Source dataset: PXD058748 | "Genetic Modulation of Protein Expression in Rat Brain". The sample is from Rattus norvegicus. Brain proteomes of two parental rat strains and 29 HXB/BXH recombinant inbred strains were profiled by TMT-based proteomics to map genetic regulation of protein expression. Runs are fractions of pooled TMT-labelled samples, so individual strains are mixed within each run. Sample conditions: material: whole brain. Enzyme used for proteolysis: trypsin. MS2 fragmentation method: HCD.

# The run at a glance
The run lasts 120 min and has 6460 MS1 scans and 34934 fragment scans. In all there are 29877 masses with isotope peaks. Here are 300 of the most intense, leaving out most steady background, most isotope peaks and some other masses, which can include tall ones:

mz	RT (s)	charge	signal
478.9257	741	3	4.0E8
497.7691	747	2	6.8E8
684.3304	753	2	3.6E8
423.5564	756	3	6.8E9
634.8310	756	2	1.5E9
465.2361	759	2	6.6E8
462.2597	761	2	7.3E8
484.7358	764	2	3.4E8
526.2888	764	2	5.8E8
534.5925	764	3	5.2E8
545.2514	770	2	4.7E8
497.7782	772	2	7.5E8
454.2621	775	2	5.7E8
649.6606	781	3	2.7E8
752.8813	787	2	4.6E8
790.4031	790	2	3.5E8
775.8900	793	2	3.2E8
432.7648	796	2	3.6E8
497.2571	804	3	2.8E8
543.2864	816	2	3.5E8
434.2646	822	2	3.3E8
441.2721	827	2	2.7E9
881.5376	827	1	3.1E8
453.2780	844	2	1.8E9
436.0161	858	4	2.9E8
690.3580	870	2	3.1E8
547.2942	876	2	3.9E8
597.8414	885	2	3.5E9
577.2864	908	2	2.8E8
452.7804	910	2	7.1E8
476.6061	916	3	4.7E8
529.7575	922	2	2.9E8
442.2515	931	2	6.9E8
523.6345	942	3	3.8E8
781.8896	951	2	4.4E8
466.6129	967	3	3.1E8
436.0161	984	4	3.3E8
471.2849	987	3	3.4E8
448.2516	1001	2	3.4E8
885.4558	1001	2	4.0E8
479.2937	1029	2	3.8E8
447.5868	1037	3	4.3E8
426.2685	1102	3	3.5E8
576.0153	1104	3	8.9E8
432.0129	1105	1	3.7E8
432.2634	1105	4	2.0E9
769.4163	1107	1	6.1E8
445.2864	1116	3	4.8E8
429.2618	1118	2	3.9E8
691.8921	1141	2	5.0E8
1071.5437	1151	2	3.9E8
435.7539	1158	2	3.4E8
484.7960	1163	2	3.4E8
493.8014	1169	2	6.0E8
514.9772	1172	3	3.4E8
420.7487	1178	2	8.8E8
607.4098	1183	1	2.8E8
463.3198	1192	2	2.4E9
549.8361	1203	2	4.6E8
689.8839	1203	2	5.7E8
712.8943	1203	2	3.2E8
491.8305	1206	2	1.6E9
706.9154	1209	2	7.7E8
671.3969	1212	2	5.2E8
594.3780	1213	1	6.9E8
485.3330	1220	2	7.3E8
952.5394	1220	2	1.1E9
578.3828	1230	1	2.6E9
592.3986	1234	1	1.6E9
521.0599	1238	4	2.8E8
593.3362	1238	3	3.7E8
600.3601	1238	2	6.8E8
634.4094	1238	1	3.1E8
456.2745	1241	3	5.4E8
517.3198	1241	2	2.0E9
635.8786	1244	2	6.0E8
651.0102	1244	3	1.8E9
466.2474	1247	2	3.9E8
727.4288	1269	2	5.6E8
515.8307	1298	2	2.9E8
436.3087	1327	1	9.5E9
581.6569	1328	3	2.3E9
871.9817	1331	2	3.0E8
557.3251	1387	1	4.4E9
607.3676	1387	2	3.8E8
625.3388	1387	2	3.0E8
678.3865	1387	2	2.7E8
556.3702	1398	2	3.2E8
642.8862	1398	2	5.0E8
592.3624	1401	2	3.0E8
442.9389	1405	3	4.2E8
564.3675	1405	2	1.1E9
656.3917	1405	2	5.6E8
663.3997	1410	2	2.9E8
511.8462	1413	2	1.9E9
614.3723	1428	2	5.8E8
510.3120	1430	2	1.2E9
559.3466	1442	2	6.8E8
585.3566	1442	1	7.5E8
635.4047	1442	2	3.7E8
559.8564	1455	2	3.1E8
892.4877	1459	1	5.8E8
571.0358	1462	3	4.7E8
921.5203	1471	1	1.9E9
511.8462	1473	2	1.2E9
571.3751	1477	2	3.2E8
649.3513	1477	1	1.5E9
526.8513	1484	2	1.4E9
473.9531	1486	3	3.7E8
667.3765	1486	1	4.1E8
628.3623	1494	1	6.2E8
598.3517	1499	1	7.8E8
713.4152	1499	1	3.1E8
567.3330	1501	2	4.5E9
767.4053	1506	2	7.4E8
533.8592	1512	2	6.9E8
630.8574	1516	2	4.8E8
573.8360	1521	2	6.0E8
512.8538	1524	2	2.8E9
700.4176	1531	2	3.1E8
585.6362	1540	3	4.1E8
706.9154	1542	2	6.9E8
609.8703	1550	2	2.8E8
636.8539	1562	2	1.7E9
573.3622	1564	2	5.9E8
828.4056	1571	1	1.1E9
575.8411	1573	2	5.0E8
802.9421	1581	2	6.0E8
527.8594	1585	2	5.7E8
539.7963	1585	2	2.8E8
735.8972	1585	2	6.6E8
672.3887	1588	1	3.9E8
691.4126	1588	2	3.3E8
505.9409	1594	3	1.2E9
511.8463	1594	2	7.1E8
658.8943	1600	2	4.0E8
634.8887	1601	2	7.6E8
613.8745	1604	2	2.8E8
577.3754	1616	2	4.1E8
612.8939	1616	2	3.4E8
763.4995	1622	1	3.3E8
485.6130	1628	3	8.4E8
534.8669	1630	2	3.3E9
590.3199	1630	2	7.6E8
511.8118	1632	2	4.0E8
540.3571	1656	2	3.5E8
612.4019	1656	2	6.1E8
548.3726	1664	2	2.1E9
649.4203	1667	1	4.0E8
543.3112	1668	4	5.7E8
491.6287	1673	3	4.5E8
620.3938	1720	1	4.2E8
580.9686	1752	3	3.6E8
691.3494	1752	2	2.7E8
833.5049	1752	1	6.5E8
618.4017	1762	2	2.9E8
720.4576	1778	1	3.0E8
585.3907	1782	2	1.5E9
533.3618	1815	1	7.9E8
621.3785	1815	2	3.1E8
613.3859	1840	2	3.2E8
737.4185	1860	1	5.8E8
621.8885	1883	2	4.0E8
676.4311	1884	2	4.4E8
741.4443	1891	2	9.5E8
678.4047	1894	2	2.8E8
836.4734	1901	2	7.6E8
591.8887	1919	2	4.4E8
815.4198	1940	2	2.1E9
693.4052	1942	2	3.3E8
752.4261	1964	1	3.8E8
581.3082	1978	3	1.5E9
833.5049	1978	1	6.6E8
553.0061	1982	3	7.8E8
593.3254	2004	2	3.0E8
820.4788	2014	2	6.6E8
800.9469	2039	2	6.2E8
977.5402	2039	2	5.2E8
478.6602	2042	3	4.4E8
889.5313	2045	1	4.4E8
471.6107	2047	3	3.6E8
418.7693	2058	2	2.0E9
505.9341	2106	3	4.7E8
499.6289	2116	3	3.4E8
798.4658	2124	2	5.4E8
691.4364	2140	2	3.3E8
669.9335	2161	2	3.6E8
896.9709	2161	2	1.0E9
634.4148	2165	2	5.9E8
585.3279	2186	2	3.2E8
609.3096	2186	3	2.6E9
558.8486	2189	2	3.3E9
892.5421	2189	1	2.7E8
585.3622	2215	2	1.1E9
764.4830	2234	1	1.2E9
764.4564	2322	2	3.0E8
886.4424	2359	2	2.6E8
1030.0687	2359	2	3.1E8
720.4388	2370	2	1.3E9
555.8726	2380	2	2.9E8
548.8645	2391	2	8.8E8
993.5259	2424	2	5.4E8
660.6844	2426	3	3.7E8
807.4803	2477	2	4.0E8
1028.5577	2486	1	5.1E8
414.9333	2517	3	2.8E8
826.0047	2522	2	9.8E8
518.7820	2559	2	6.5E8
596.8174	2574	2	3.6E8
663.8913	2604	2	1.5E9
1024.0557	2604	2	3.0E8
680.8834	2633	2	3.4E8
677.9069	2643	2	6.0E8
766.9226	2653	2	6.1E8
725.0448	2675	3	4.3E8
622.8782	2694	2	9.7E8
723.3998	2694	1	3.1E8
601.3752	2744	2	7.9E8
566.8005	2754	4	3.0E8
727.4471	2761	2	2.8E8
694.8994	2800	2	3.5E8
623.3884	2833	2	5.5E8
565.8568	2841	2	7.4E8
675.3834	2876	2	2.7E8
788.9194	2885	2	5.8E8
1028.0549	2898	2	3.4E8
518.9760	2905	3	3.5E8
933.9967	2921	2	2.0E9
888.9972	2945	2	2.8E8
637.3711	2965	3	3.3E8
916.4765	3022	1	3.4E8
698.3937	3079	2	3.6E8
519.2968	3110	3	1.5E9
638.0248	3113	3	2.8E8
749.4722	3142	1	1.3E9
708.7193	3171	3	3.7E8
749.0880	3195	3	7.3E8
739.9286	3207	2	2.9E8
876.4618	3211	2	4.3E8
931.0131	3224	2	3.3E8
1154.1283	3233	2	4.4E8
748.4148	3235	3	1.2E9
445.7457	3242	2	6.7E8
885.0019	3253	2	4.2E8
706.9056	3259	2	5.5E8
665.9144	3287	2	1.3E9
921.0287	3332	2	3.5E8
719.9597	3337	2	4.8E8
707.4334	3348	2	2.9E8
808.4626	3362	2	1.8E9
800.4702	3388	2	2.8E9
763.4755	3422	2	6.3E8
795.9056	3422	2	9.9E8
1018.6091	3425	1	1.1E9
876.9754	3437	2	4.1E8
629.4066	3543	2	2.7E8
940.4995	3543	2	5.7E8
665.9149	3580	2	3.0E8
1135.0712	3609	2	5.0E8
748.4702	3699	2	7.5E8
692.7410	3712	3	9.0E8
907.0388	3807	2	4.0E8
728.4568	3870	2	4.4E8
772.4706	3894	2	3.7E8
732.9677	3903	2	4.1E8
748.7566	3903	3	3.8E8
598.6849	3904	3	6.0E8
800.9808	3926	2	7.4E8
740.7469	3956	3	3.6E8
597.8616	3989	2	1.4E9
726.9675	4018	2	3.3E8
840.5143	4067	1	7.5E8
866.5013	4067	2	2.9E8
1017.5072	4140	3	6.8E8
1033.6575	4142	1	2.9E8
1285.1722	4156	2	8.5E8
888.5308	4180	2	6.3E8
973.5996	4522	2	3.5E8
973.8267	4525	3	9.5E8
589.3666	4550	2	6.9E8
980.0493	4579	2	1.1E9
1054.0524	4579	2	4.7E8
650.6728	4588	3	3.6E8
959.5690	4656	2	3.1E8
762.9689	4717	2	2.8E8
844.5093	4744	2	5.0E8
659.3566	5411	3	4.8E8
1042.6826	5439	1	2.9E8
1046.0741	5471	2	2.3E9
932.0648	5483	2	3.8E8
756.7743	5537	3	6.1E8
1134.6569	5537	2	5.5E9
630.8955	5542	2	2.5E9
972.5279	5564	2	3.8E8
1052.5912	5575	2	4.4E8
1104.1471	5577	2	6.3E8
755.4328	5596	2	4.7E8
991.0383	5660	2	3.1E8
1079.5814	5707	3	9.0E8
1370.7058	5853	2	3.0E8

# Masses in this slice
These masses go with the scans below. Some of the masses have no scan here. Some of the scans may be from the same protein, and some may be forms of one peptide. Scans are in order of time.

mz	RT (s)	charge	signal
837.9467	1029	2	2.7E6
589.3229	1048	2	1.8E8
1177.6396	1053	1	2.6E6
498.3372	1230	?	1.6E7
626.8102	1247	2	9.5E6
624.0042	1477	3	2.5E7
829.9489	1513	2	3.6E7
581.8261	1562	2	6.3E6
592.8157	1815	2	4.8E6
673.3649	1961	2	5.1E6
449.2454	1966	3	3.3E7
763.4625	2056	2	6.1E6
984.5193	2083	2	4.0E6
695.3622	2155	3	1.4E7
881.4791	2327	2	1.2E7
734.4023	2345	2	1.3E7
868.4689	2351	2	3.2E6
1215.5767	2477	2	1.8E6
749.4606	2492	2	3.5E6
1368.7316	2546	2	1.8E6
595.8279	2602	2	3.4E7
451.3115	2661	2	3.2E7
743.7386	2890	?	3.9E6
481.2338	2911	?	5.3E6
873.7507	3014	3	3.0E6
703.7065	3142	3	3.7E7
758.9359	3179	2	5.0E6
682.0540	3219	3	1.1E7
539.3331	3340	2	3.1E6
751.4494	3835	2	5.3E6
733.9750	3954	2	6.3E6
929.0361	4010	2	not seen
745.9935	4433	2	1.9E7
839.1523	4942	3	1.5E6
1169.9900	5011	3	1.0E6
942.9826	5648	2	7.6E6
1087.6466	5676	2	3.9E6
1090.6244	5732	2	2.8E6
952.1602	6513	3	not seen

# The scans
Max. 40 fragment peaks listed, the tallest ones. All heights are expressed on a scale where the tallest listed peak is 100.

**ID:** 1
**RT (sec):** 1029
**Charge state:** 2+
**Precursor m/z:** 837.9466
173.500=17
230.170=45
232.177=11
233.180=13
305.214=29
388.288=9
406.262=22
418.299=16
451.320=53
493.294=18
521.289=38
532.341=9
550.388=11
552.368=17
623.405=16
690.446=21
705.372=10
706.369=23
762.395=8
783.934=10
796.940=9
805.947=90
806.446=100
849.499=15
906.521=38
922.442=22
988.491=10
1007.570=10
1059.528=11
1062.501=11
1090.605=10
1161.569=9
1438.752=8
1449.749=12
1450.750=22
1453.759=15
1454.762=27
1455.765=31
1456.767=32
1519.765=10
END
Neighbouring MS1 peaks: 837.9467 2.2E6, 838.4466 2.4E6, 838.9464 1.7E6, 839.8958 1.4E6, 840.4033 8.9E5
Annotated peaks:
451.320	y(1)
552.368	y(2)
623.405	y(3)
849.499	y(5)
906.521	y(6)
1007.570	y(7)
406.262	b(1)
521.289	b(2)
1090.605	y(8)-CH4SO
705.372	b(4)-CH4SO
762.395	b(5)-CH4SO
988.491	b(7)-CH4SO
1059.528	b(8)-CH4SO
493.294	a(2)
805.947	p-CH4SO^2
305.214	tag ion
806.446	p-CH4SO^2 13C
Top hit: (+304.21)-TDM(+15.99)TGPEATK(+304.21)
Conf.: 99%
Next best: n/a

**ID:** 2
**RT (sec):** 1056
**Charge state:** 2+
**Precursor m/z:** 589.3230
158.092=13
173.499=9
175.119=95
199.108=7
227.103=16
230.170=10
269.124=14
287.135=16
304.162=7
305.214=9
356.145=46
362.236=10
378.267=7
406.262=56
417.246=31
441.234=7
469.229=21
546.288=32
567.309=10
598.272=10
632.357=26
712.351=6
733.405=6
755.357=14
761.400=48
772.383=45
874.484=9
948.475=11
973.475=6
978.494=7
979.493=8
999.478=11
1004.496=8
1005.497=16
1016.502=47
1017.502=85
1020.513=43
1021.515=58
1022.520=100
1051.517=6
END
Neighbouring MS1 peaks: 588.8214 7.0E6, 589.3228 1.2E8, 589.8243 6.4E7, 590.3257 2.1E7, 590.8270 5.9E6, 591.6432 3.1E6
Annotated peaks:
175.119	y(1)
304.162	y(2)
417.246	y(3)
546.288	y(4)
772.383	y(6)
406.262	b(1)
632.357	b(3)
761.400	b(4)
874.484	b(5)
158.092	y(1)-NH3
287.135	y(2)-NH3
755.357	y(6)-NH3
378.267	a(1)
733.405	a(4)
199.108	internal PE-CO
227.103	internal PE
356.145	internal PEE
469.229	internal PEEI
598.272	internal PEEIE
305.214	tag ion
Top hit: (+304.21)-TPEEIER
Conf.: 99%
Next best: n/a

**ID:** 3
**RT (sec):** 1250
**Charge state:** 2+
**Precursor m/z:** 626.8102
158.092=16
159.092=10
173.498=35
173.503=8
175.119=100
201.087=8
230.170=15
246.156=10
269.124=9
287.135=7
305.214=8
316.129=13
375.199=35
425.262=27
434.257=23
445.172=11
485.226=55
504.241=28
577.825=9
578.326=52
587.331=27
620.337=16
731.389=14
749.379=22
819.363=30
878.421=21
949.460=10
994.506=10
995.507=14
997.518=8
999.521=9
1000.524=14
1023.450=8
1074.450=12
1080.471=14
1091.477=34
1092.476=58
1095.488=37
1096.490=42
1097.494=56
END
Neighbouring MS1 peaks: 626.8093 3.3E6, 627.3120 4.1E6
Annotated peaks:
175.119	y(1)
375.199	y(3)
504.241	y(4)
819.363	y(6)
434.257	b(1)
620.337	b(2)
749.379	b(3)
878.421	b(4)
949.460	b(5)
158.092	y(1)-NH3
287.135	y(2)-NH3
445.172	internal WEE
159.092	W immonium
305.214	tag ion
Top hit: (+304.21)-EWEEAER
Conf.: 99%
Next best: n/a

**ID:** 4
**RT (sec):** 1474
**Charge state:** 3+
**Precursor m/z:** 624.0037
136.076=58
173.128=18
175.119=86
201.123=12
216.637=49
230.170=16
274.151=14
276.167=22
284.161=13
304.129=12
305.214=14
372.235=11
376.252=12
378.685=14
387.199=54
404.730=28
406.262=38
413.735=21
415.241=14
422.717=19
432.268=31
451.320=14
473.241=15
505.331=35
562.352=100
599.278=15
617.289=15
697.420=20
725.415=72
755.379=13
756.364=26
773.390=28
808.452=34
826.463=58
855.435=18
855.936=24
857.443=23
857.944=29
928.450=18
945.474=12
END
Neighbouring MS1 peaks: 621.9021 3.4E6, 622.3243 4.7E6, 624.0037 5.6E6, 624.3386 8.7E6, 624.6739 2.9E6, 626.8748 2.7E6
Annotated peaks:
175.119	y(1)
432.268	y(3)
216.637	y(3)^2
274.151	y(4)^2
773.390	y(6)
387.199	y(6)^2
422.717	y(7)^2
945.474	y(8)
473.241	y(8)^2
406.262	b(1)
505.331	b(2)
562.352	b(3)
725.415	b(4)
826.463	b(5)
415.241	y(3)-NH3
755.379	y(6)-H2O
756.364	y(6)-NH3
378.685	y(6)-NH3^2
928.450	y(8)-NH3
808.452	b(5)-H2O
697.420	a(4)
173.128	internal TV-CO
201.123	internal TV
599.278	internal PEDTR
136.076	Y immonium
305.214	tag ion
Top hit: (+304.21)-TVGYTVTAPEDTRR
Conf.: 99%
Next best: n/a

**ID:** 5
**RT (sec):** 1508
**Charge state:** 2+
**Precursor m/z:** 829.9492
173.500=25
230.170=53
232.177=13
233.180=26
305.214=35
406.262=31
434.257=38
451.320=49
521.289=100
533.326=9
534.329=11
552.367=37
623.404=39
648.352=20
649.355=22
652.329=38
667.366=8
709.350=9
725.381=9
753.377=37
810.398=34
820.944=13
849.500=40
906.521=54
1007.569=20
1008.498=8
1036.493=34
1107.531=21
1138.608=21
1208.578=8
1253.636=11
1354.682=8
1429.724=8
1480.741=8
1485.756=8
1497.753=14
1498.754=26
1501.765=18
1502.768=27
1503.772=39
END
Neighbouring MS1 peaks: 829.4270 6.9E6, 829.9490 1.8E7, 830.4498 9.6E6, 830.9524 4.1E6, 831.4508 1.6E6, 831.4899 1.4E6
Compared with scan 1, the neutral mass is about 15.99 Da lighter. Recurring here: scan 1's b(1), b(2), y(1), y(2), y(3), y(5), y(6) and y(7).
Annotated peaks:
451.320	y(1)
552.367	y(2)
623.404	y(3)
849.500	y(5)
906.521	y(6)
1007.569	y(7)
1138.608	y(8)
1253.636	y(9)
406.262	b(1)
521.289	b(2)
652.329	b(3)
753.377	b(4)
810.398	b(5)
1036.493	b(7)
1107.531	b(8)
1208.578	b(9)
725.381	a(4)
1008.498	a(7)
820.944	p-H2O^2
305.214	tag ion
Top hit: (+304.21)-TDMTGPEATK(+304.21)
Conf.: 99%
Next best: n/a

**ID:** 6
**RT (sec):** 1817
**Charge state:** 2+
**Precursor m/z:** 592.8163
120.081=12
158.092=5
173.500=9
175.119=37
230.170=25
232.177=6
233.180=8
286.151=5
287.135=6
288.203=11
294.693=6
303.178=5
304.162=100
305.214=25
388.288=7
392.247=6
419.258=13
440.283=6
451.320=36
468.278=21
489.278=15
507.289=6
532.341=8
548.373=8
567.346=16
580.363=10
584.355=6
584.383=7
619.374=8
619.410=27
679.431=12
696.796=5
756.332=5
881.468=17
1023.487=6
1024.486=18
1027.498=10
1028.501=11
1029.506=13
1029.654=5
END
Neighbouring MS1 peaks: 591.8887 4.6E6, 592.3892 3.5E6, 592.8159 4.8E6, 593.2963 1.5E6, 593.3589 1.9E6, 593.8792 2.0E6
Annotated peaks:
175.119	y(1)
304.162	y(2)
419.258	b(1)
532.341	b(2)
619.374	b(3)
881.468	b(5)
158.092	y(1)-NH3
286.151	y(2)-H2O
287.135	y(2)-NH3
120.081	F immonium
305.214	tag ion
Top hit: (+304.21)-NLSFDER
Conf.: 98%
Next best: n/a

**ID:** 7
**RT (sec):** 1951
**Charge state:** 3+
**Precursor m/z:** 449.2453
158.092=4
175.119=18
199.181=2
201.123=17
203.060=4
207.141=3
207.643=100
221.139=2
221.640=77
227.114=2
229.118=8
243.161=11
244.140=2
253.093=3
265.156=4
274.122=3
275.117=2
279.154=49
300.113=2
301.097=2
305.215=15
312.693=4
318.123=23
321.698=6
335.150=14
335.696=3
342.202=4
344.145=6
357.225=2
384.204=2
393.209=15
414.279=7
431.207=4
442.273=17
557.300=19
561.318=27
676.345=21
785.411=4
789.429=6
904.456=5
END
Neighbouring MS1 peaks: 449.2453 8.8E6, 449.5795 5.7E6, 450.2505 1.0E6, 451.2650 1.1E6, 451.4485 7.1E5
Annotated peaks:
175.119	y(1)
335.150	y(2)
561.318	y(4)
676.345	y(5)
789.429	y(6)
904.456	y(7)
442.273	b(1)
221.640	b(1)^2
557.300	b(2)
279.154	b(2)^2
335.696	b(3)^2
785.411	b(4)
393.209	b(4)^2
158.092	y(1)-NH3
318.123	y(2)-NH3
431.207	y(3)-NH3
384.204	b(4)-H2O^2
414.279	a(1)
201.123	internal DL-CO
229.118	internal DL
274.122	internal IC(+57.02)
342.202	internal LDL
344.145	internal DLD
305.215	tag ion
Top hit: (+304.21)-HDLDLIC(+57.02)R
Conf.: 99%
Next best: n/a

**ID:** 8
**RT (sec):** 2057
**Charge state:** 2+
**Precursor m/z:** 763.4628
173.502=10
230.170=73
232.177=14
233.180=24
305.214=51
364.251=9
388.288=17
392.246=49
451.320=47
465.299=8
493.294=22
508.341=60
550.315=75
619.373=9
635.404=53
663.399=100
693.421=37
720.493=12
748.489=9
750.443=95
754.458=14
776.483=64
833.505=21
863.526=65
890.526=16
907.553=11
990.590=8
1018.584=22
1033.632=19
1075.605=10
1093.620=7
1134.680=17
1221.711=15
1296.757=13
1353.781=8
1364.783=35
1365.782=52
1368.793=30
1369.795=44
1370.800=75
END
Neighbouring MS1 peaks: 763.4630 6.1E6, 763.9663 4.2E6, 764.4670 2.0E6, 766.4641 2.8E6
Annotated peaks:
451.320	y(1)
508.341	y(2)
693.421	y(4)
750.443	y(5)
863.526	y(6)
1033.632	y(8)
1134.680	y(9)
392.246	b(1)
493.294	b(2)
550.315	b(3)
663.399	b(4)
776.483	b(5)
833.505	b(6)
890.526	b(7)
1018.584	b(8)
1075.605	b(9)
619.373	y(3)-NH3
364.251	a(1)
465.299	a(2)
635.404	a(4)
748.489	a(5)
990.590	a(8)
754.458	p-H2O^2
305.214	tag ion
Top hit: (+304.21)-STGILGGQGK(+304.21)
Conf.: 99%
Next best: n/a

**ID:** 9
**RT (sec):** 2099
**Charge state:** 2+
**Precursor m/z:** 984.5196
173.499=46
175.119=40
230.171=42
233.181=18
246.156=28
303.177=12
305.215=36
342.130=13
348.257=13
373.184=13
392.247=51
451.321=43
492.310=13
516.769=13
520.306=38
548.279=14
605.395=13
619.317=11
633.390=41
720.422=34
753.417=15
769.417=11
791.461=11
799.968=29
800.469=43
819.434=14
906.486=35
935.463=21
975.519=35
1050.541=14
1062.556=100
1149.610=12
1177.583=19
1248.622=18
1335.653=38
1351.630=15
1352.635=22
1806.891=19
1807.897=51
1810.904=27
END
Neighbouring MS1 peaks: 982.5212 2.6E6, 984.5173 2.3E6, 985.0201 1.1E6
Annotated peaks:
175.119	y(1)
303.177	y(2)
548.279	y(5)
619.317	y(6)
819.434	y(8)
975.519	y(10)
1062.556	y(11)
1177.583	y(12)
1248.622	y(13)
1335.653	y(14)
392.247	b(1)
520.306	b(2)
633.390	b(3)
720.422	b(4)
791.461	b(5)
906.486	b(6)
1050.541	b(8)
1149.610	b(9)
373.184	y(3)-NH3
492.310	a(2)
605.395	a(3)
305.215	tag ion
Top hit: (+304.21)-SQISADSGVSLASASQR
Conf.: 99%
Next best: n/a

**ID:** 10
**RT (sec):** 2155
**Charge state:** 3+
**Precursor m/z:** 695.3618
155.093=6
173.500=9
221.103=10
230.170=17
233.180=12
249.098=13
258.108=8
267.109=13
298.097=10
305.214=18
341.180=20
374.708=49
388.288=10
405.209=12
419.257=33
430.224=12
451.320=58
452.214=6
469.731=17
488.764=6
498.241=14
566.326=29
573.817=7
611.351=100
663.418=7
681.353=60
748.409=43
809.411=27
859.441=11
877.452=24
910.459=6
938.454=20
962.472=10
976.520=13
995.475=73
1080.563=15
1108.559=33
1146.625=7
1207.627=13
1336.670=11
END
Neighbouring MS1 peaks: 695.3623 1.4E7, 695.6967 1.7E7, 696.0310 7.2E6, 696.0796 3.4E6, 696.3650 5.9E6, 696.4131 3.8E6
Annotated peaks:
451.320	y(1)
611.351	y(2)
748.409	y(3)
374.708	y(3)^2
877.452	y(4)
976.520	y(5)
488.764	y(5)^2
1146.625	y(7)
573.817	y(7)^2
419.257	b(1)
566.326	b(2)
681.353	b(3)
809.411	b(4)
938.454	b(5)
995.475	b(6)
1108.559	b(7)
1207.627	b(8)
1336.670	b(9)
859.441	y(4)-H2O
430.224	y(4)-H2O^2
910.459	a(5)
1080.563	a(7)
249.098	internal EH-H2O
258.108	internal QE
267.109	internal EH
298.097	internal HC(+57.02)
305.214	tag ion
Top hit: (+304.21)-NFDQEGLVEHC(+57.02)K(+304.21)
Conf.: 99%
Next best: n/a

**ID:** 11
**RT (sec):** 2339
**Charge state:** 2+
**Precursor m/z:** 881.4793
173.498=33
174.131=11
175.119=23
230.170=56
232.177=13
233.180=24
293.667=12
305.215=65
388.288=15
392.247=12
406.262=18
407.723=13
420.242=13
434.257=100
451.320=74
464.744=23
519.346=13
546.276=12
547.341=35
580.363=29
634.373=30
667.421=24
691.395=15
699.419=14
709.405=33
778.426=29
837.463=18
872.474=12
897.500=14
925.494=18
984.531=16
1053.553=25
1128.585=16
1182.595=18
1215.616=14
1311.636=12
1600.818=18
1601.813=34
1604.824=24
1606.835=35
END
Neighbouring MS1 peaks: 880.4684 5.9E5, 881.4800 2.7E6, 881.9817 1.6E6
Annotated peaks:
451.320	y(1)
580.363	y(2)
709.405	y(3)
837.463	y(4)
984.531	y(5)
1128.585	y(7)
1215.616	y(8)
434.257	b(1)
547.341	b(2)
634.373	b(3)
691.395	b(4)
778.426	b(5)
925.494	b(6)
1053.553	b(7)
1182.595	b(8)
1311.636	b(9)
406.262	a(1)
519.346	a(2)
897.500	a(6)
872.474	p-H2O^2
305.215	tag ion
Top hit: (+304.21)-ELSGSFQEEK(+304.21)
Conf.: 99%
Next best: n/a

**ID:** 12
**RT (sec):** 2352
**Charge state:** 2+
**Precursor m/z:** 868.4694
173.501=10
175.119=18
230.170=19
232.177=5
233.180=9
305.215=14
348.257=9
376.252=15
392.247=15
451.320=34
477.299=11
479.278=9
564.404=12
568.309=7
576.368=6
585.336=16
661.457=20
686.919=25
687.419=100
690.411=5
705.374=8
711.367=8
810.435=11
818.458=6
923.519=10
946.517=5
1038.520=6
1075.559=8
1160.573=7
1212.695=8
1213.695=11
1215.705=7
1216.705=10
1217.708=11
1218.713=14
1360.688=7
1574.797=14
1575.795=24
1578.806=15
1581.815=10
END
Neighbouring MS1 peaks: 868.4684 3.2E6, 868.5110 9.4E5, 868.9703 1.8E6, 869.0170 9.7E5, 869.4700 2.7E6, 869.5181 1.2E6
Annotated peaks:
175.119	y(1)
585.336	y(5)
1160.573	y(10)
1360.688	y(12)
376.252	b(1)
477.299	b(2)
576.368	b(3)
690.411	b(4)
1038.520	b(7)
568.309	y(5)-NH3
348.257	a(1)
305.215	tag ion
Top hit: (+304.21)-ATVNC(+57.02)STIPIAER
Conf.: 99%
Next best: n/a

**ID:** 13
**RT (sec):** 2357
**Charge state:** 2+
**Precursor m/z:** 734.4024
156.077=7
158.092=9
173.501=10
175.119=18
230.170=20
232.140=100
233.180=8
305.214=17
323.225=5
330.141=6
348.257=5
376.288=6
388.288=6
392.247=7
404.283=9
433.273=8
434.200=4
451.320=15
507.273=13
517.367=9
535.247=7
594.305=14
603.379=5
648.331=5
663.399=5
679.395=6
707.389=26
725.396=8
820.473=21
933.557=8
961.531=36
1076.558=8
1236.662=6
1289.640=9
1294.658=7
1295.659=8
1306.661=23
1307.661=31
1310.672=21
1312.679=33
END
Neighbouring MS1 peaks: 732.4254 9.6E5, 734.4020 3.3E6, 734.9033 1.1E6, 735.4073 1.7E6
Annotated peaks:
175.119	y(1)
232.140	y(2)
434.200	y(4)
535.247	y(5)
648.331	y(6)
961.531	y(9)
1076.558	y(10)
392.247	b(1)
507.273	b(2)
594.305	b(3)
707.389	b(4)
820.473	b(5)
933.557	b(6)
1236.662	b(9)
158.092	y(1)-NH3
330.141	y(3)-NH3
679.395	a(4)
725.396	p-H2O^2
305.214	tag ion
Top hit: (+304.21)-SDSILLTSDGR
Conf.: 99%
Next best: n/a

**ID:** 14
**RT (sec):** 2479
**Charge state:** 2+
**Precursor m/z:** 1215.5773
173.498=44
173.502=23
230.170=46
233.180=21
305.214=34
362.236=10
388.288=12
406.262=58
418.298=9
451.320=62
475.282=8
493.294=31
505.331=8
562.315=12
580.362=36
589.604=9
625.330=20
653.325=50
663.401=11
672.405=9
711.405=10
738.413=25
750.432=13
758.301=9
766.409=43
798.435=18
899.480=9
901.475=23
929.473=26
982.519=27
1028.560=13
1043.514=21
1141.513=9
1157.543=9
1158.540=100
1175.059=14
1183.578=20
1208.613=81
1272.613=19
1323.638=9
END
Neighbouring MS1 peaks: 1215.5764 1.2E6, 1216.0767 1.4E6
Annotated peaks:
451.320	y(1)
580.362	y(2)
711.405	y(3)
798.435	y(4)
899.480	y(5)
1272.613	y(8)
406.262	b(1)
493.294	b(2)
653.325	b(3)
766.409	b(4)
929.473	b(5)
1043.514	b(6)
1158.540	b(7)
982.519	y(6)-CH4SO
1157.543	y(7)-H2O
1208.613	y(8)-CH4SO
1323.638	y(9)-CH4SO
475.282	b(2)-H2O
1141.513	b(7)-NH3
625.330	a(3)
738.413	a(4)
901.475	a(5)
1183.578	p-CH4SO^2
305.214	tag ion
Top hit: (+304.21)-TSC(+57.02)LYNDPEM(+15.99)TSMEK(+304.21)
Conf.: 99%
Next best: n/a

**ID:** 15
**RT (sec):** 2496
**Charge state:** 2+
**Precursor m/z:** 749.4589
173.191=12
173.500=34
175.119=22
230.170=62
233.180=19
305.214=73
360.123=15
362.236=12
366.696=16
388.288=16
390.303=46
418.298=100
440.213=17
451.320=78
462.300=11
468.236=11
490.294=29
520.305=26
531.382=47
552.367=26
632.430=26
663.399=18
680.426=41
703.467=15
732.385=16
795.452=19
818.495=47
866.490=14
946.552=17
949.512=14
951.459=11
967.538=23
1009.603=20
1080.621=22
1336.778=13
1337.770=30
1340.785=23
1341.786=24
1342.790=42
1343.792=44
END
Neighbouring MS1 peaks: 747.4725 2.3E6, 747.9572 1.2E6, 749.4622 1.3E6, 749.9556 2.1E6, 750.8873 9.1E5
Annotated peaks:
451.320	y(1)
552.367	y(2)
680.426	y(3)
795.452	y(4)
866.490	y(5)
967.538	y(6)
1080.621	y(7)
418.298	b(1)
531.382	b(2)
632.430	b(3)
703.467	b(4)
818.495	b(5)
946.552	b(6)
663.399	y(3)-NH3
390.303	a(1)
305.214	tag ion
Top hit: (+304.21)-LLTADQTK(+304.21)
Conf.: 99%
Next best: n/a

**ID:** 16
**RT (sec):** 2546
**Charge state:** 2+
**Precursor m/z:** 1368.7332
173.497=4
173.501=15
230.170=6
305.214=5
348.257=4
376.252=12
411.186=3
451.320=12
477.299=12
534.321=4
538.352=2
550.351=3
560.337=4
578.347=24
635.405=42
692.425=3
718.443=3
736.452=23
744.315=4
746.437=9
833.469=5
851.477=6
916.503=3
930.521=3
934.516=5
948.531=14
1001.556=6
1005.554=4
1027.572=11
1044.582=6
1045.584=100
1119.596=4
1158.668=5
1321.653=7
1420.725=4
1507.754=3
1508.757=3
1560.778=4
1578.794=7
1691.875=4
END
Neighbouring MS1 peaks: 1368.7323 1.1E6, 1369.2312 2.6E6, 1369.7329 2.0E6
Annotated peaks:
451.320	y(1)
538.352	y(2)
635.405	y(3)
736.452	y(4)
851.477	y(5)
948.531	y(6)
1045.584	y(7)
1158.668	y(8)
376.252	b(1)
477.299	b(2)
578.347	b(3)
746.437	b(5)
833.469	b(6)
934.516	b(7)
1005.554	b(8)
1119.596	b(9)
1321.653	b(11)
1420.725	b(12)
1507.754	b(13)
1578.794	b(14)
1691.875	b(15)
718.443	y(4)-H2O
930.521	y(6)-H2O
1027.572	y(7)-H2O
560.337	b(3)-H2O
916.503	b(7)-H2O
1560.778	b(14)-H2O
348.257	a(1)
550.351	a(3)
411.186	internal PPDT
305.214	tag ion
1508.757	b(13) 13C
Top hit: (+304.21)-ATTPASTANSDVSAIPPDTPSK(+304.21)
Conf.: 99%
Next best: n/a

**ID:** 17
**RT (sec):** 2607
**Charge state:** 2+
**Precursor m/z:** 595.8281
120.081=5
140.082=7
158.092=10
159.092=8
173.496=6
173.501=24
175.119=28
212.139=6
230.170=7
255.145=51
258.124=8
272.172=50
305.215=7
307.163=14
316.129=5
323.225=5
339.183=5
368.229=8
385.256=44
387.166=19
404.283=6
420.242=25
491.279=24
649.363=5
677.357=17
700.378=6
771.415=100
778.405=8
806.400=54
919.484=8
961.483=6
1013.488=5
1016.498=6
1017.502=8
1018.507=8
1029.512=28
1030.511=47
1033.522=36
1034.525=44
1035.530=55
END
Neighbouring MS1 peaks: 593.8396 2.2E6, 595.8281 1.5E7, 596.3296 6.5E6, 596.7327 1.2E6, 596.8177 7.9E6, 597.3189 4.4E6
Annotated peaks:
175.119	y(1)
272.172	y(2)
385.256	y(3)
700.378	y(5)
771.415	y(6)
420.242	b(1)
491.279	b(2)
677.357	b(3)
806.400	b(4)
919.484	b(5)
158.092	y(1)-NH3
255.145	y(2)-NH3
368.229	y(3)-NH3
649.363	a(3)
778.405	a(4)
258.124	internal AW
316.129	internal WE
387.166	internal AWE
159.092	W immonium
305.215	tag ion
Top hit: (+304.21)-DAWEIPR
Conf.: 99%
Next best: n/a

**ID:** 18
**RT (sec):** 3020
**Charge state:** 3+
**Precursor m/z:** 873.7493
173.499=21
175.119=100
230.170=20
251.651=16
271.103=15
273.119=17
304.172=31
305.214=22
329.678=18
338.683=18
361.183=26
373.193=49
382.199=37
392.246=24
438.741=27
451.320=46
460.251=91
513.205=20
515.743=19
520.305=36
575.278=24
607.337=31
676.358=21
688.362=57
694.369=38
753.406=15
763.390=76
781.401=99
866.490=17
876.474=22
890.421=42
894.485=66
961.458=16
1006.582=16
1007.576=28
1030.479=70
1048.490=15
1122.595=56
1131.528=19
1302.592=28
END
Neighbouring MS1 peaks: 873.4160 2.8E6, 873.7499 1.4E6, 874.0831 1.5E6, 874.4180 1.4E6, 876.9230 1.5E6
Annotated peaks:
175.119	y(1)
361.183	y(3)
460.251	y(4)
575.278	y(5)
688.362	y(6)
890.421	y(8)
961.458	y(9)
1048.490	y(10)
392.246	b(1)
520.305	b(2)
607.337	b(3)
694.369	b(4)
781.401	b(5)
894.485	b(6)
1007.576	b(7)
1122.595	b(8)
273.119	y(2)-NH3
1030.479	y(10)-H2O
515.743	y(10)-H2O^2
1131.528	y(11)-CH4SO
1302.592	y(13)-CH4SO
676.358	b(4)-H2O
763.390	b(5)-H2O
876.474	b(6)-H2O
753.406	a(5)
866.490	a(6)
305.214	tag ion
Top hit: (+304.21)-SQSSSLLDMGNM(+15.99)SASDLDVADR
Conf.: 50%
Next best: (+304.21)-SQSSSLLDM(+15.99)GNMSASDLDVADR (40%)
These differ only in where the modification sits.

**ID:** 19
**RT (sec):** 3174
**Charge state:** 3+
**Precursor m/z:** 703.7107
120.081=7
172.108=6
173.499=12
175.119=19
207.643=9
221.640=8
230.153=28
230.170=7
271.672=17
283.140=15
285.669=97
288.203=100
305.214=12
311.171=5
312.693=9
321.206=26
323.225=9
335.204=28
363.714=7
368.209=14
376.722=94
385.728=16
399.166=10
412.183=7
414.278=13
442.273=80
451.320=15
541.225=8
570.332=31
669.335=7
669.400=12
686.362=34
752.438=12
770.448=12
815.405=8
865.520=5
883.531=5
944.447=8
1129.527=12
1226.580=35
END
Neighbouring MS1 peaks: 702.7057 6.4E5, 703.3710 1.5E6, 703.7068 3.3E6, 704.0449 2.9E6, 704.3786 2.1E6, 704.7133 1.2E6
Annotated peaks:
175.119	y(1)
288.203	y(2)
686.362	y(5)
815.405	y(6)
944.447	y(7)
1129.527	y(9)
1226.580	y(10)
442.273	b(1)
221.640	b(1)^2
570.332	b(2)
285.669	b(2)^2
669.400	b(3)
335.204	b(3)^2
770.448	b(4)
385.728	b(4)^2
883.531	b(5)
669.335	y(5)-NH3
752.438	b(4)-H2O
376.722	b(4)-H2O^2
865.520	b(5)-H2O
414.278	a(1)
283.140	internal PGQ
399.166	internal PWD
412.183	internal PGQE
541.225	internal PGQEE
305.214	tag ion
Top hit: (+304.21)-HQVTLPGQEEPWDIR
Conf.: 90%
Next best: n/a

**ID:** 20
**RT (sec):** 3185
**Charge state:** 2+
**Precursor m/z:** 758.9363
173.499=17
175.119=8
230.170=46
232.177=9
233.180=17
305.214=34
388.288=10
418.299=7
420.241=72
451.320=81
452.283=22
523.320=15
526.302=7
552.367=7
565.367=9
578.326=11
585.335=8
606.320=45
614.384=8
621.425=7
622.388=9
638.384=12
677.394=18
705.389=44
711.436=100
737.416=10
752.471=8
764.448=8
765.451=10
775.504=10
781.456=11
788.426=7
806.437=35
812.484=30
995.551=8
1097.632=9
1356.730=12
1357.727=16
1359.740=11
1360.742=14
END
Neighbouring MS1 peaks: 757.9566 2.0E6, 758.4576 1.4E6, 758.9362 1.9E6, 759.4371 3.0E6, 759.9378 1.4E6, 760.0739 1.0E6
Annotated peaks:
451.320	y(1)
614.384	y(2)
711.436	y(3)
812.484	y(4)
1097.632	y(6)
420.241	b(1)
606.320	b(2)
705.389	b(3)
806.437	b(4)
788.426	b(4)-H2O
578.326	a(2)
677.394	a(3)
305.214	tag ion
Top hit: (+304.21)-DWVTPYK(+304.21)
Conf.: 99%
Next best: n/a

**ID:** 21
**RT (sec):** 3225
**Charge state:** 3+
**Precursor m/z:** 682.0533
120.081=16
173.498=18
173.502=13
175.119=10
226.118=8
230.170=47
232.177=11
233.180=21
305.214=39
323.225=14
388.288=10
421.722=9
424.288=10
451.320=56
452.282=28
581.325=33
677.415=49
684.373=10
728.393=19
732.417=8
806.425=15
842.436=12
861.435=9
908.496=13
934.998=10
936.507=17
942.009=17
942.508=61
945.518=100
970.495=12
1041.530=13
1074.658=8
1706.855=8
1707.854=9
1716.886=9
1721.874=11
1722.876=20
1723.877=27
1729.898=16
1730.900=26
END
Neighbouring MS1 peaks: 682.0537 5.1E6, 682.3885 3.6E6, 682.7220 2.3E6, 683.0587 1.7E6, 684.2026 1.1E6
Annotated peaks:
451.320	y(1)
677.415	y(3)
1074.658	y(7)
732.417	y(10)^2
452.282	b(1)
581.325	b(2)
728.393	b(3)
842.436	b(4)
970.495	b(5)
1041.530	b(6)
684.373	b(9)^2
424.288	a(1)
120.081	F immonium
305.214	tag ion
Top hit: (+304.21)-FEFNQALGRPEK(+304.21)
Conf.: 99%
Next best: n/a

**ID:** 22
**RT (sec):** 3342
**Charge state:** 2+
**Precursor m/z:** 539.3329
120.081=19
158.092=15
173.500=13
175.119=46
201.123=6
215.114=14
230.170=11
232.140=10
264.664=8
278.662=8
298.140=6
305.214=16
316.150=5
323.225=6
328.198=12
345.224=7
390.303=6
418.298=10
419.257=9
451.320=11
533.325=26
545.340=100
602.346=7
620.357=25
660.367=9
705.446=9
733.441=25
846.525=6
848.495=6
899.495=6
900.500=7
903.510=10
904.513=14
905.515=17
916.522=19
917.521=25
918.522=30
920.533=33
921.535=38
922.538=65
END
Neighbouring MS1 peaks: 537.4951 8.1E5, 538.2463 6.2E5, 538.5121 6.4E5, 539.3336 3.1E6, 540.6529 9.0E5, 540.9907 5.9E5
Annotated peaks:
175.119	y(1)
232.140	y(2)
345.224	y(3)
545.340	y(5)
660.367	y(6)
418.298	b(1)
533.325	b(2)
620.357	b(3)
733.441	b(4)
846.525	b(5)
158.092	y(1)-NH3
215.114	y(2)-NH3
328.198	y(3)-NH3
602.346	b(3)-H2O
390.303	a(1)
705.446	a(4)
201.123	internal SI
298.140	internal DSI-H2O
316.150	internal DSI
305.214	tag ion
Top hit: (+304.21)-LDSIIGR
Conf.: 45%
Next best: (+304.21)-IDSILGR (45%); (+304.21)-IDSLLGR (10%)
The I/L forms fit the peaks equally well.

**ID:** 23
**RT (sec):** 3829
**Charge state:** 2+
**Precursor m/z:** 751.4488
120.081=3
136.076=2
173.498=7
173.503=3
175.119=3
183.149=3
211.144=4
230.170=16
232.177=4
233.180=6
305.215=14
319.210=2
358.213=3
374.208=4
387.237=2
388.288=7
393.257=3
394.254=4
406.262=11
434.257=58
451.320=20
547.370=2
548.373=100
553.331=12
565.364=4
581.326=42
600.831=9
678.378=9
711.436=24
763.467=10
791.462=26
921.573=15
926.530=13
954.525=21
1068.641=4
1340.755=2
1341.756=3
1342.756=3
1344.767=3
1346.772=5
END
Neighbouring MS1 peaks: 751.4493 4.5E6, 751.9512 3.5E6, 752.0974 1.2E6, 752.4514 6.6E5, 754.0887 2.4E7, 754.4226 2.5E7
Annotated peaks:
451.320	y(1)
548.373	y(2)
711.436	y(3)
921.573	y(5)
1068.641	y(6)
434.257	b(1)
581.326	b(2)
678.378	b(3)
791.462	b(4)
954.525	b(5)
406.262	a(1)
553.331	a(2)
763.467	a(4)
926.530	a(5)
183.149	internal PL-CO
211.144	internal PL
358.213	internal FPL
374.208	internal PLY
120.081	F immonium
136.076	Y immonium
305.215	tag ion
Top hit: (+304.21)-EFPLYPK(+304.21)
Conf.: 99%
Next best: n/a

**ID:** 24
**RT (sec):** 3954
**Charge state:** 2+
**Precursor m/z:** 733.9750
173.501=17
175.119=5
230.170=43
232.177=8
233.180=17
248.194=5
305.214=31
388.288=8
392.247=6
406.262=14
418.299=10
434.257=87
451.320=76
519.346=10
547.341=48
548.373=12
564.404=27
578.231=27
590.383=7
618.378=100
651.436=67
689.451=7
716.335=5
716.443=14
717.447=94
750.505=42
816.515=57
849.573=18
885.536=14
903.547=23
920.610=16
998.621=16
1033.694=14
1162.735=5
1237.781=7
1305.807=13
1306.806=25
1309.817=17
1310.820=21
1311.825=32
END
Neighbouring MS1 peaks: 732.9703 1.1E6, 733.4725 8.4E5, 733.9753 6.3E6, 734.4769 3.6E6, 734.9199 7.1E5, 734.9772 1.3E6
Annotated peaks:
451.320	y(1)
564.404	y(2)
651.436	y(3)
750.505	y(4)
849.573	y(5)
920.610	y(6)
1033.694	y(7)
434.257	b(1)
547.341	b(2)
618.378	b(3)
717.447	b(4)
816.515	b(5)
903.547	b(6)
885.536	b(6)-H2O
998.621	b(7)-H2O
406.262	a(1)
519.346	a(2)
590.383	a(3)
689.451	a(4)
305.214	tag ion
Top hit: (+304.21)-ELAVVSLK(+304.21)
Conf.: 99%
Next best: n/a

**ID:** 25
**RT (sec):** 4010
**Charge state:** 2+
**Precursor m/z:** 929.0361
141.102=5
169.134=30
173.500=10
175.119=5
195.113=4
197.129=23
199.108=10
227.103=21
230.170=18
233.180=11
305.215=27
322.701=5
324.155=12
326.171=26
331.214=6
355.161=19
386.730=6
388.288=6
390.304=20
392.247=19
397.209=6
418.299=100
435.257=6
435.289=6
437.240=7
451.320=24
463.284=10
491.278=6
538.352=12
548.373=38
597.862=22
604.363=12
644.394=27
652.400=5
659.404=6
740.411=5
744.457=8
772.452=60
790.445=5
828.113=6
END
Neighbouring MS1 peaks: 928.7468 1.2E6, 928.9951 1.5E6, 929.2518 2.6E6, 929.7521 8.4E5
Annotated peaks:
451.320	y(1)
538.352	y(2)
740.411	y(4)
392.247	b(1)
463.284	b(2)
659.404	b(4)
790.445	b(5)
435.289	a(2)
305.215	tag ion
Top hit: (+304.21)-SAPVMLTLSDSK(+304.21)
Conf.: 90%
Next best: n/a

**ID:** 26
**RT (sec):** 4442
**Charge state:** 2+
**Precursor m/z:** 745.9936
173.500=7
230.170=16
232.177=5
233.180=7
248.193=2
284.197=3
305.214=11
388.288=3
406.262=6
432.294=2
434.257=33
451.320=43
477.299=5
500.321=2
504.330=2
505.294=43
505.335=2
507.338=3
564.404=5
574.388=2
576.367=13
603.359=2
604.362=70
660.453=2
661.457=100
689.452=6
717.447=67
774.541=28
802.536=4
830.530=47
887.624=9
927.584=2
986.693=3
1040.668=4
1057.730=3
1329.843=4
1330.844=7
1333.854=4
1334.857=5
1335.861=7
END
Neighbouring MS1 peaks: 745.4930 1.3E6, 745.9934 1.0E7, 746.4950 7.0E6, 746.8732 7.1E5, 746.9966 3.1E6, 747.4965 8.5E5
Annotated peaks:
451.320	y(1)
564.404	y(2)
661.457	y(3)
774.541	y(4)
887.624	y(5)
986.693	y(6)
1057.730	y(7)
434.257	b(1)
505.294	b(2)
604.362	b(3)
717.447	b(4)
830.530	b(5)
927.584	b(6)
1040.668	b(7)
406.262	a(1)
477.299	a(2)
576.367	a(3)
689.452	a(4)
802.536	a(5)
284.197	internal AVI
305.214	tag ion
Top hit: (+304.21)-EAVILPIK(+304.21)
Conf.: 99%
Next best: n/a

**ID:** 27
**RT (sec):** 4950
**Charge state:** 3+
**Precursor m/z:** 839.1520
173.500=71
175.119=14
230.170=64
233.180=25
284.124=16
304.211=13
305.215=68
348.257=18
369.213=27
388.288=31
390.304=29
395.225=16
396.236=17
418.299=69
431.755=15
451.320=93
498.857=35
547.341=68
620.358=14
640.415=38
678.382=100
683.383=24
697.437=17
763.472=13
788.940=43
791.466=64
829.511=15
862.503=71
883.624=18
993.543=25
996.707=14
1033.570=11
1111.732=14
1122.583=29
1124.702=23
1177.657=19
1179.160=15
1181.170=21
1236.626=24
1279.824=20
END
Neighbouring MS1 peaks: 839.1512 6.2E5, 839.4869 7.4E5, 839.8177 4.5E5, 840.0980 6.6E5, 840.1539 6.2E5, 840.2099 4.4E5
Annotated peaks:
451.320	y(1)
883.624	y(2)
996.707	y(3)
498.857	y(3)^2
1111.732	y(4)
1279.824	y(6)
640.415	y(6)^2
697.437	y(7)^2
418.299	b(1)
547.341	b(2)
678.382	b(3)
791.466	b(4)
862.503	b(5)
993.543	b(6)
1122.583	b(7)
1236.626	b(8)
390.304	a(1)
763.472	a(4)
284.124	internal PAD
829.511	internal PADLK(+304.21)
305.215	tag ion
Top hit: (+304.21)-LEMIAMENPADLK(+304.21)K(+304.21)
Conf.: 99%
Next best: n/a

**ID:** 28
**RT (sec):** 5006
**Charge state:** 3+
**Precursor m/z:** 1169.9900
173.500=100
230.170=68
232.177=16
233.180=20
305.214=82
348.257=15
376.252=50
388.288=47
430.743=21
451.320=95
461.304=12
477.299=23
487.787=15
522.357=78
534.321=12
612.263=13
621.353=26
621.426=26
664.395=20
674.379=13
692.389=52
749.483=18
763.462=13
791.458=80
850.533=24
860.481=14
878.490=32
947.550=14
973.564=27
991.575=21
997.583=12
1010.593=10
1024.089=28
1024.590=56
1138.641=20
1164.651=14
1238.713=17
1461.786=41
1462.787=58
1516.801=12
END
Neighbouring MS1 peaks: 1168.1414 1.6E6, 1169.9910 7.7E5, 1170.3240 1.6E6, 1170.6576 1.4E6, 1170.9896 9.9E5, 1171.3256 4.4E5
Annotated peaks:
451.320	y(1)
522.357	y(2)
621.426	y(3)
749.483	y(4)
850.533	y(5)
1461.786	y(11)
947.550	y(12)^2
376.252	b(1)
477.299	b(2)
534.321	b(3)
621.353	b(4)
692.389	b(5)
791.458	b(6)
878.490	b(7)
991.575	b(8)
1138.641	b(9)
1024.089	b(14)^2
674.379	b(5)-H2O
860.481	b(7)-H2O
973.564	b(8)-H2O
348.257	a(1)
664.395	a(5)
763.462	a(6)
612.263	internal PGAEEQ
305.214	tag ion
1024.590	b(14)^2 13C
1462.787	y(11) 13C
Top hit: (+304.21)-ATGSAVSIFVYDVK(+304.21)PGAEEQTQVAK(+304.21)
Conf.: 99%
Next best: n/a

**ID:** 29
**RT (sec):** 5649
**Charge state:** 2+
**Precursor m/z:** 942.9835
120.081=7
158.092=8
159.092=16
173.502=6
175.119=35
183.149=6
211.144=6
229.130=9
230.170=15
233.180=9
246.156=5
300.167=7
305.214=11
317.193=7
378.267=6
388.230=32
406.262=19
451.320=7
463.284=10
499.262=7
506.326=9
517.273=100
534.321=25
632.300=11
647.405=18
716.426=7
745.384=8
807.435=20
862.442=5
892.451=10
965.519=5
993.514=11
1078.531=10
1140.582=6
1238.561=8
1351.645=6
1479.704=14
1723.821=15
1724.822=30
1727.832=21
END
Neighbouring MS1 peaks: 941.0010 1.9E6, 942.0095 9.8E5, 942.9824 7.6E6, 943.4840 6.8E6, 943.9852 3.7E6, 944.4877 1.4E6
Annotated peaks:
175.119	y(1)
246.156	y(2)
317.193	y(3)
388.230	y(4)
517.273	y(5)
632.300	y(6)
745.384	y(7)
892.451	y(8)
1078.531	y(9)
1238.561	y(10)
1351.645	y(11)
1479.704	y(13)
406.262	b(1)
463.284	b(2)
534.321	b(3)
647.405	b(4)
807.435	b(5)
993.514	b(6)
1140.582	b(7)
158.092	y(1)-NH3
229.130	y(2)-NH3
300.167	y(3)-NH3
499.262	y(5)-H2O
378.267	a(1)
506.326	a(3)
965.519	a(6)
120.081	F immonium
159.092	W immonium
305.214	tag ion
Top hit: (+304.21)-TGALC(+57.02)WFLDEAAAR
Conf.: 99%
Next best: n/a

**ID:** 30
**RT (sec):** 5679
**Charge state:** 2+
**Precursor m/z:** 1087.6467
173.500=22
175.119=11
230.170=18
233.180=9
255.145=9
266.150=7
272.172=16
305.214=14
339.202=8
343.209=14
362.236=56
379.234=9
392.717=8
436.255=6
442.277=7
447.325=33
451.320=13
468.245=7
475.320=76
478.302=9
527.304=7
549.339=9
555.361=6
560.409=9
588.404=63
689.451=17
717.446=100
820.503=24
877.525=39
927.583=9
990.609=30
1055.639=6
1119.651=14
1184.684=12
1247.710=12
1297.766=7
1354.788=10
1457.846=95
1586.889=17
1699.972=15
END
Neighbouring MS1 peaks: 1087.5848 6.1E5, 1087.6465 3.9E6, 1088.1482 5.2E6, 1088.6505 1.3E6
Annotated peaks:
175.119	y(1)
272.172	y(2)
343.209	y(3)
442.277	y(4)
555.361	y(5)
820.503	y(8)
877.525	y(9)
990.609	y(10)
1119.651	y(11)
1247.710	y(12)
1457.846	y(14)
1586.889	y(15)
1699.972	y(16)
362.236	b(1)
475.320	b(2)
588.404	b(3)
717.446	b(4)
927.583	b(6)
1055.639	b(7)
1184.684	b(8)
1297.766	b(9)
1354.788	b(10)
255.145	y(2)-NH3
447.325	a(2)
560.409	a(3)
689.451	a(4)
266.150	internal PPA
339.202	internal PLQ
379.234	internal PPAL
468.245	internal EPLQ
478.302	internal PPALV
549.339	internal PPALVA
305.214	tag ion
Top hit: (+304.21)-GILEPLQELGPPALVAPR
Conf.: 99%
Next best: n/a

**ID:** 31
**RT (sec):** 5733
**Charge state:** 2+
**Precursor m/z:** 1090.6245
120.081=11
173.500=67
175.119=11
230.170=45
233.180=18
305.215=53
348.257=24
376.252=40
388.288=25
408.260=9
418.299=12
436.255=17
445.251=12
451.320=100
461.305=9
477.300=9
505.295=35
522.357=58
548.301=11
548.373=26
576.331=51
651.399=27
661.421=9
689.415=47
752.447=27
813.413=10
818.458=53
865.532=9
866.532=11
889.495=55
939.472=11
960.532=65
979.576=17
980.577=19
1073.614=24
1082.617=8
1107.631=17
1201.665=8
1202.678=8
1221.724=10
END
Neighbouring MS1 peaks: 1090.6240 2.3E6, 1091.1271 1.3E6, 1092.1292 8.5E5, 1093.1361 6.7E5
Annotated peaks:
451.320	y(1)
522.357	y(2)
651.399	y(3)
752.447	y(4)
865.532	y(5)
979.576	y(6)
1107.631	y(7)
376.252	b(1)
505.295	b(2)
576.331	b(3)
689.415	b(4)
818.458	b(5)
889.495	b(6)
960.532	b(7)
1073.614	b(8)
1201.665	b(9)
348.257	a(1)
477.300	a(2)
661.421	a(4)
305.215	tag ion
980.577	y(6) 13C
1202.678	b(9) 13C
Top hit: (+304.21)-AEALEAAIQNLTEAK(+304.21)
Conf.: 99%
Next best: n/a

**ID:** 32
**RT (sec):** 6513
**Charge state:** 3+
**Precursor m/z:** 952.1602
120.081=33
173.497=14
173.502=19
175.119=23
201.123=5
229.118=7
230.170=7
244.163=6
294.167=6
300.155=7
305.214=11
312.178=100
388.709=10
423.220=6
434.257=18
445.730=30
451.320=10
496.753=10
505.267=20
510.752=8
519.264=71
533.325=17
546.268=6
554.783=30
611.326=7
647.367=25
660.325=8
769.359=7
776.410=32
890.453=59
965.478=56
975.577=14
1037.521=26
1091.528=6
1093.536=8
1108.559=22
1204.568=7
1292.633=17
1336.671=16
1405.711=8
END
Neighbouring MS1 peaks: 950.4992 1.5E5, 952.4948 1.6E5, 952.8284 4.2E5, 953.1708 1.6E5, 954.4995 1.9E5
Annotated peaks:
175.119	y(1)
312.178	y(2)
769.359	y(6)
965.478	y(8)
1093.536	y(9)
1292.633	y(11)
1405.711	y(12)
434.257	b(1)
533.325	b(2)
647.367	b(3)
776.410	b(4)
890.453	b(5)
1037.521	b(6)
1108.559	b(7)
1336.671	b(9)
294.167	y(2)-H2O
1204.568	y(10)-NH3
1091.528	b(7)-NH3
201.123	internal ID-CO
229.118	internal ID
300.155	internal AID
120.081	F immonium
305.214	tag ion
Top hit: (+304.21)-EVNENFAIDLIAQQPVNEVDHR
Conf.: 99%
Next best: n/a

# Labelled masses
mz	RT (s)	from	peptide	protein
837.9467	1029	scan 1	(+304.21)-TDM(+15.99)TGPEATK(+304.21)	Cbr1l2
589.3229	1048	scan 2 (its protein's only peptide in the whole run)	(+304.21)-TPEEIER	Hspa5 (rests on one peptide)
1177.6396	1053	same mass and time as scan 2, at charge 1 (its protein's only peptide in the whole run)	(+304.21)-TPEEIER	Hspa5 (rests on one peptide)
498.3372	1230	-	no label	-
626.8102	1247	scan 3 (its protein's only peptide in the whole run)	(+304.21)-EWEEAER	App (rests on one peptide)
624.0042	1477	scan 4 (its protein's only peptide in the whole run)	(+304.21)-TVGYTVTAPEDTRR	Pmm2 (rests on one peptide)
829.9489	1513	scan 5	(+304.21)-TDMTGPEATK(+304.21)	Cbr1l2
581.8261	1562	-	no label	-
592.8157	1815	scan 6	(+304.21)-NLSFDER	Usp25
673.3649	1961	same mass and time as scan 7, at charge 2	(+304.21)-HDLDLIC(+57.02)R	Ppp1ca (or a close relative)
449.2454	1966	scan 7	(+304.21)-HDLDLIC(+57.02)R	Ppp1ca (or a close relative)
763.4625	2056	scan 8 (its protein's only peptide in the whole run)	(+304.21)-STGILGGQGK(+304.21)	Pikfyve (rests on one peptide)
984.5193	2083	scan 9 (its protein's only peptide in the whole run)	(+304.21)-SQISADSGVSLASASQR	Madd (rests on one peptide)
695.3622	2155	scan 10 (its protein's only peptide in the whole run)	(+304.21)-NFDQEGLVEHC(+57.02)K(+304.21)	Rnf114 (rests on one peptide)
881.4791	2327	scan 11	(+304.21)-ELSGSFQEEK(+304.21)	Atg2b
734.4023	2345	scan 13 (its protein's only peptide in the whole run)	(+304.21)-SDSILLTSDGR	Pak5 (rests on one peptide)
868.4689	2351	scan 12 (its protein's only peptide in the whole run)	(+304.21)-ATVNC(+57.02)STIPIAER	Nup88 (rests on one peptide)
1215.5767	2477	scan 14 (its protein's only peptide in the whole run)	(+304.21)-TSC(+57.02)LYNDPEM(+15.99)TSMEK(+304.21)	Prune2 (rests on one peptide)
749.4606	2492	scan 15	(+304.21)-LLTADQTK(+304.21)	Lmtk2
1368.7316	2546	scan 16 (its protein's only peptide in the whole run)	(+304.21)-ATTPASTANSDVSAIPPDTPSK(+304.21)	Spag9 (rests on one peptide)
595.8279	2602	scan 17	(+304.21)-DAWEIPR	Lyn (or a close relative)
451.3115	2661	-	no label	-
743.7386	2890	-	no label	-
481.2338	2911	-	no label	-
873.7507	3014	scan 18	(+304.21)-SQSSSLLDMGNM(+15.99)SASDLDVADR (site uncertain)	Exoc1
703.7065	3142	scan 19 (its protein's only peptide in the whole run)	(+304.21)-HQVTLPGQEEPWDIR	Urm1 (rests on one peptide)
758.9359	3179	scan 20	(+304.21)-DWVTPYK(+304.21)	Anapc5
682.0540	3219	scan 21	(+304.21)-FEFNQALGRPEK(+304.21)	Usp25
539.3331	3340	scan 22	(+304.21)-LDSIIGR (I or L uncertain)	Ppp1ca (or a close relative)
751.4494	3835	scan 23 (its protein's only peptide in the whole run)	(+304.21)-EFPLYPK(+304.21)	Uvrag (rests on one peptide)
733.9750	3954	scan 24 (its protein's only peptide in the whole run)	(+304.21)-ELAVVSLK(+304.21)	Kptn (rests on one peptide)
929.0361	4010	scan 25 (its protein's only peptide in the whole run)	(+304.21)-SAPVMLTLSDSK(+304.21)	Rbbp5 (rests on one peptide)
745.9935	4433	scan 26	(+304.21)-EAVILPIK(+304.21)	Vps4a
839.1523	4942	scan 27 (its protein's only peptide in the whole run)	(+304.21)-LEMIAMENPADLK(+304.21)K(+304.21)	Ube3a (rests on one peptide)
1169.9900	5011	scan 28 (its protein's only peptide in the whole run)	(+304.21)-ATGSAVSIFVYDVK(+304.21)PGAEEQTQVAK(+304.21)	Scyl1 (rests on one peptide)
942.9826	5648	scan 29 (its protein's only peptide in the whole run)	(+304.21)-TGALC(+57.02)WFLDEAAAR	Pgls (rests on one peptide)
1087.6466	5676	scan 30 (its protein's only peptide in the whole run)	(+304.21)-GILEPLQELGPPALVAPR	Lgi4 (rests on one peptide)
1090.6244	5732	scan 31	(+304.21)-AEALEAAIQNLTEAK(+304.21)	Anapc5
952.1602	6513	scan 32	(+304.21)-EVNENFAIDLIAQQPVNEVDHR	Ndufs6

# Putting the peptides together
- Scans 6 and 21: 2 peptides of Ubiquitin carboxyl-terminal hydrolase 25 (Usp25, A0A8I5ZPF8). These scans cover residues 378-389 and 903-909 of its 1125 residues.
- Scans 7 and 22: 2 peptides of Serine/threonine-protein phosphatase PP1-alpha catalytic subunit (Ppp1ca, P62138). These scans cover residues 9-15 and 239-246 of its 330 residues. Each could also come from a close relative.
- Scans 20 and 31: 2 peptides of Anaphase-promoting complex subunit 5 (Anapc5, A1L1K3). These scans cover residues 16-22 and 656-670 of its 727 residues.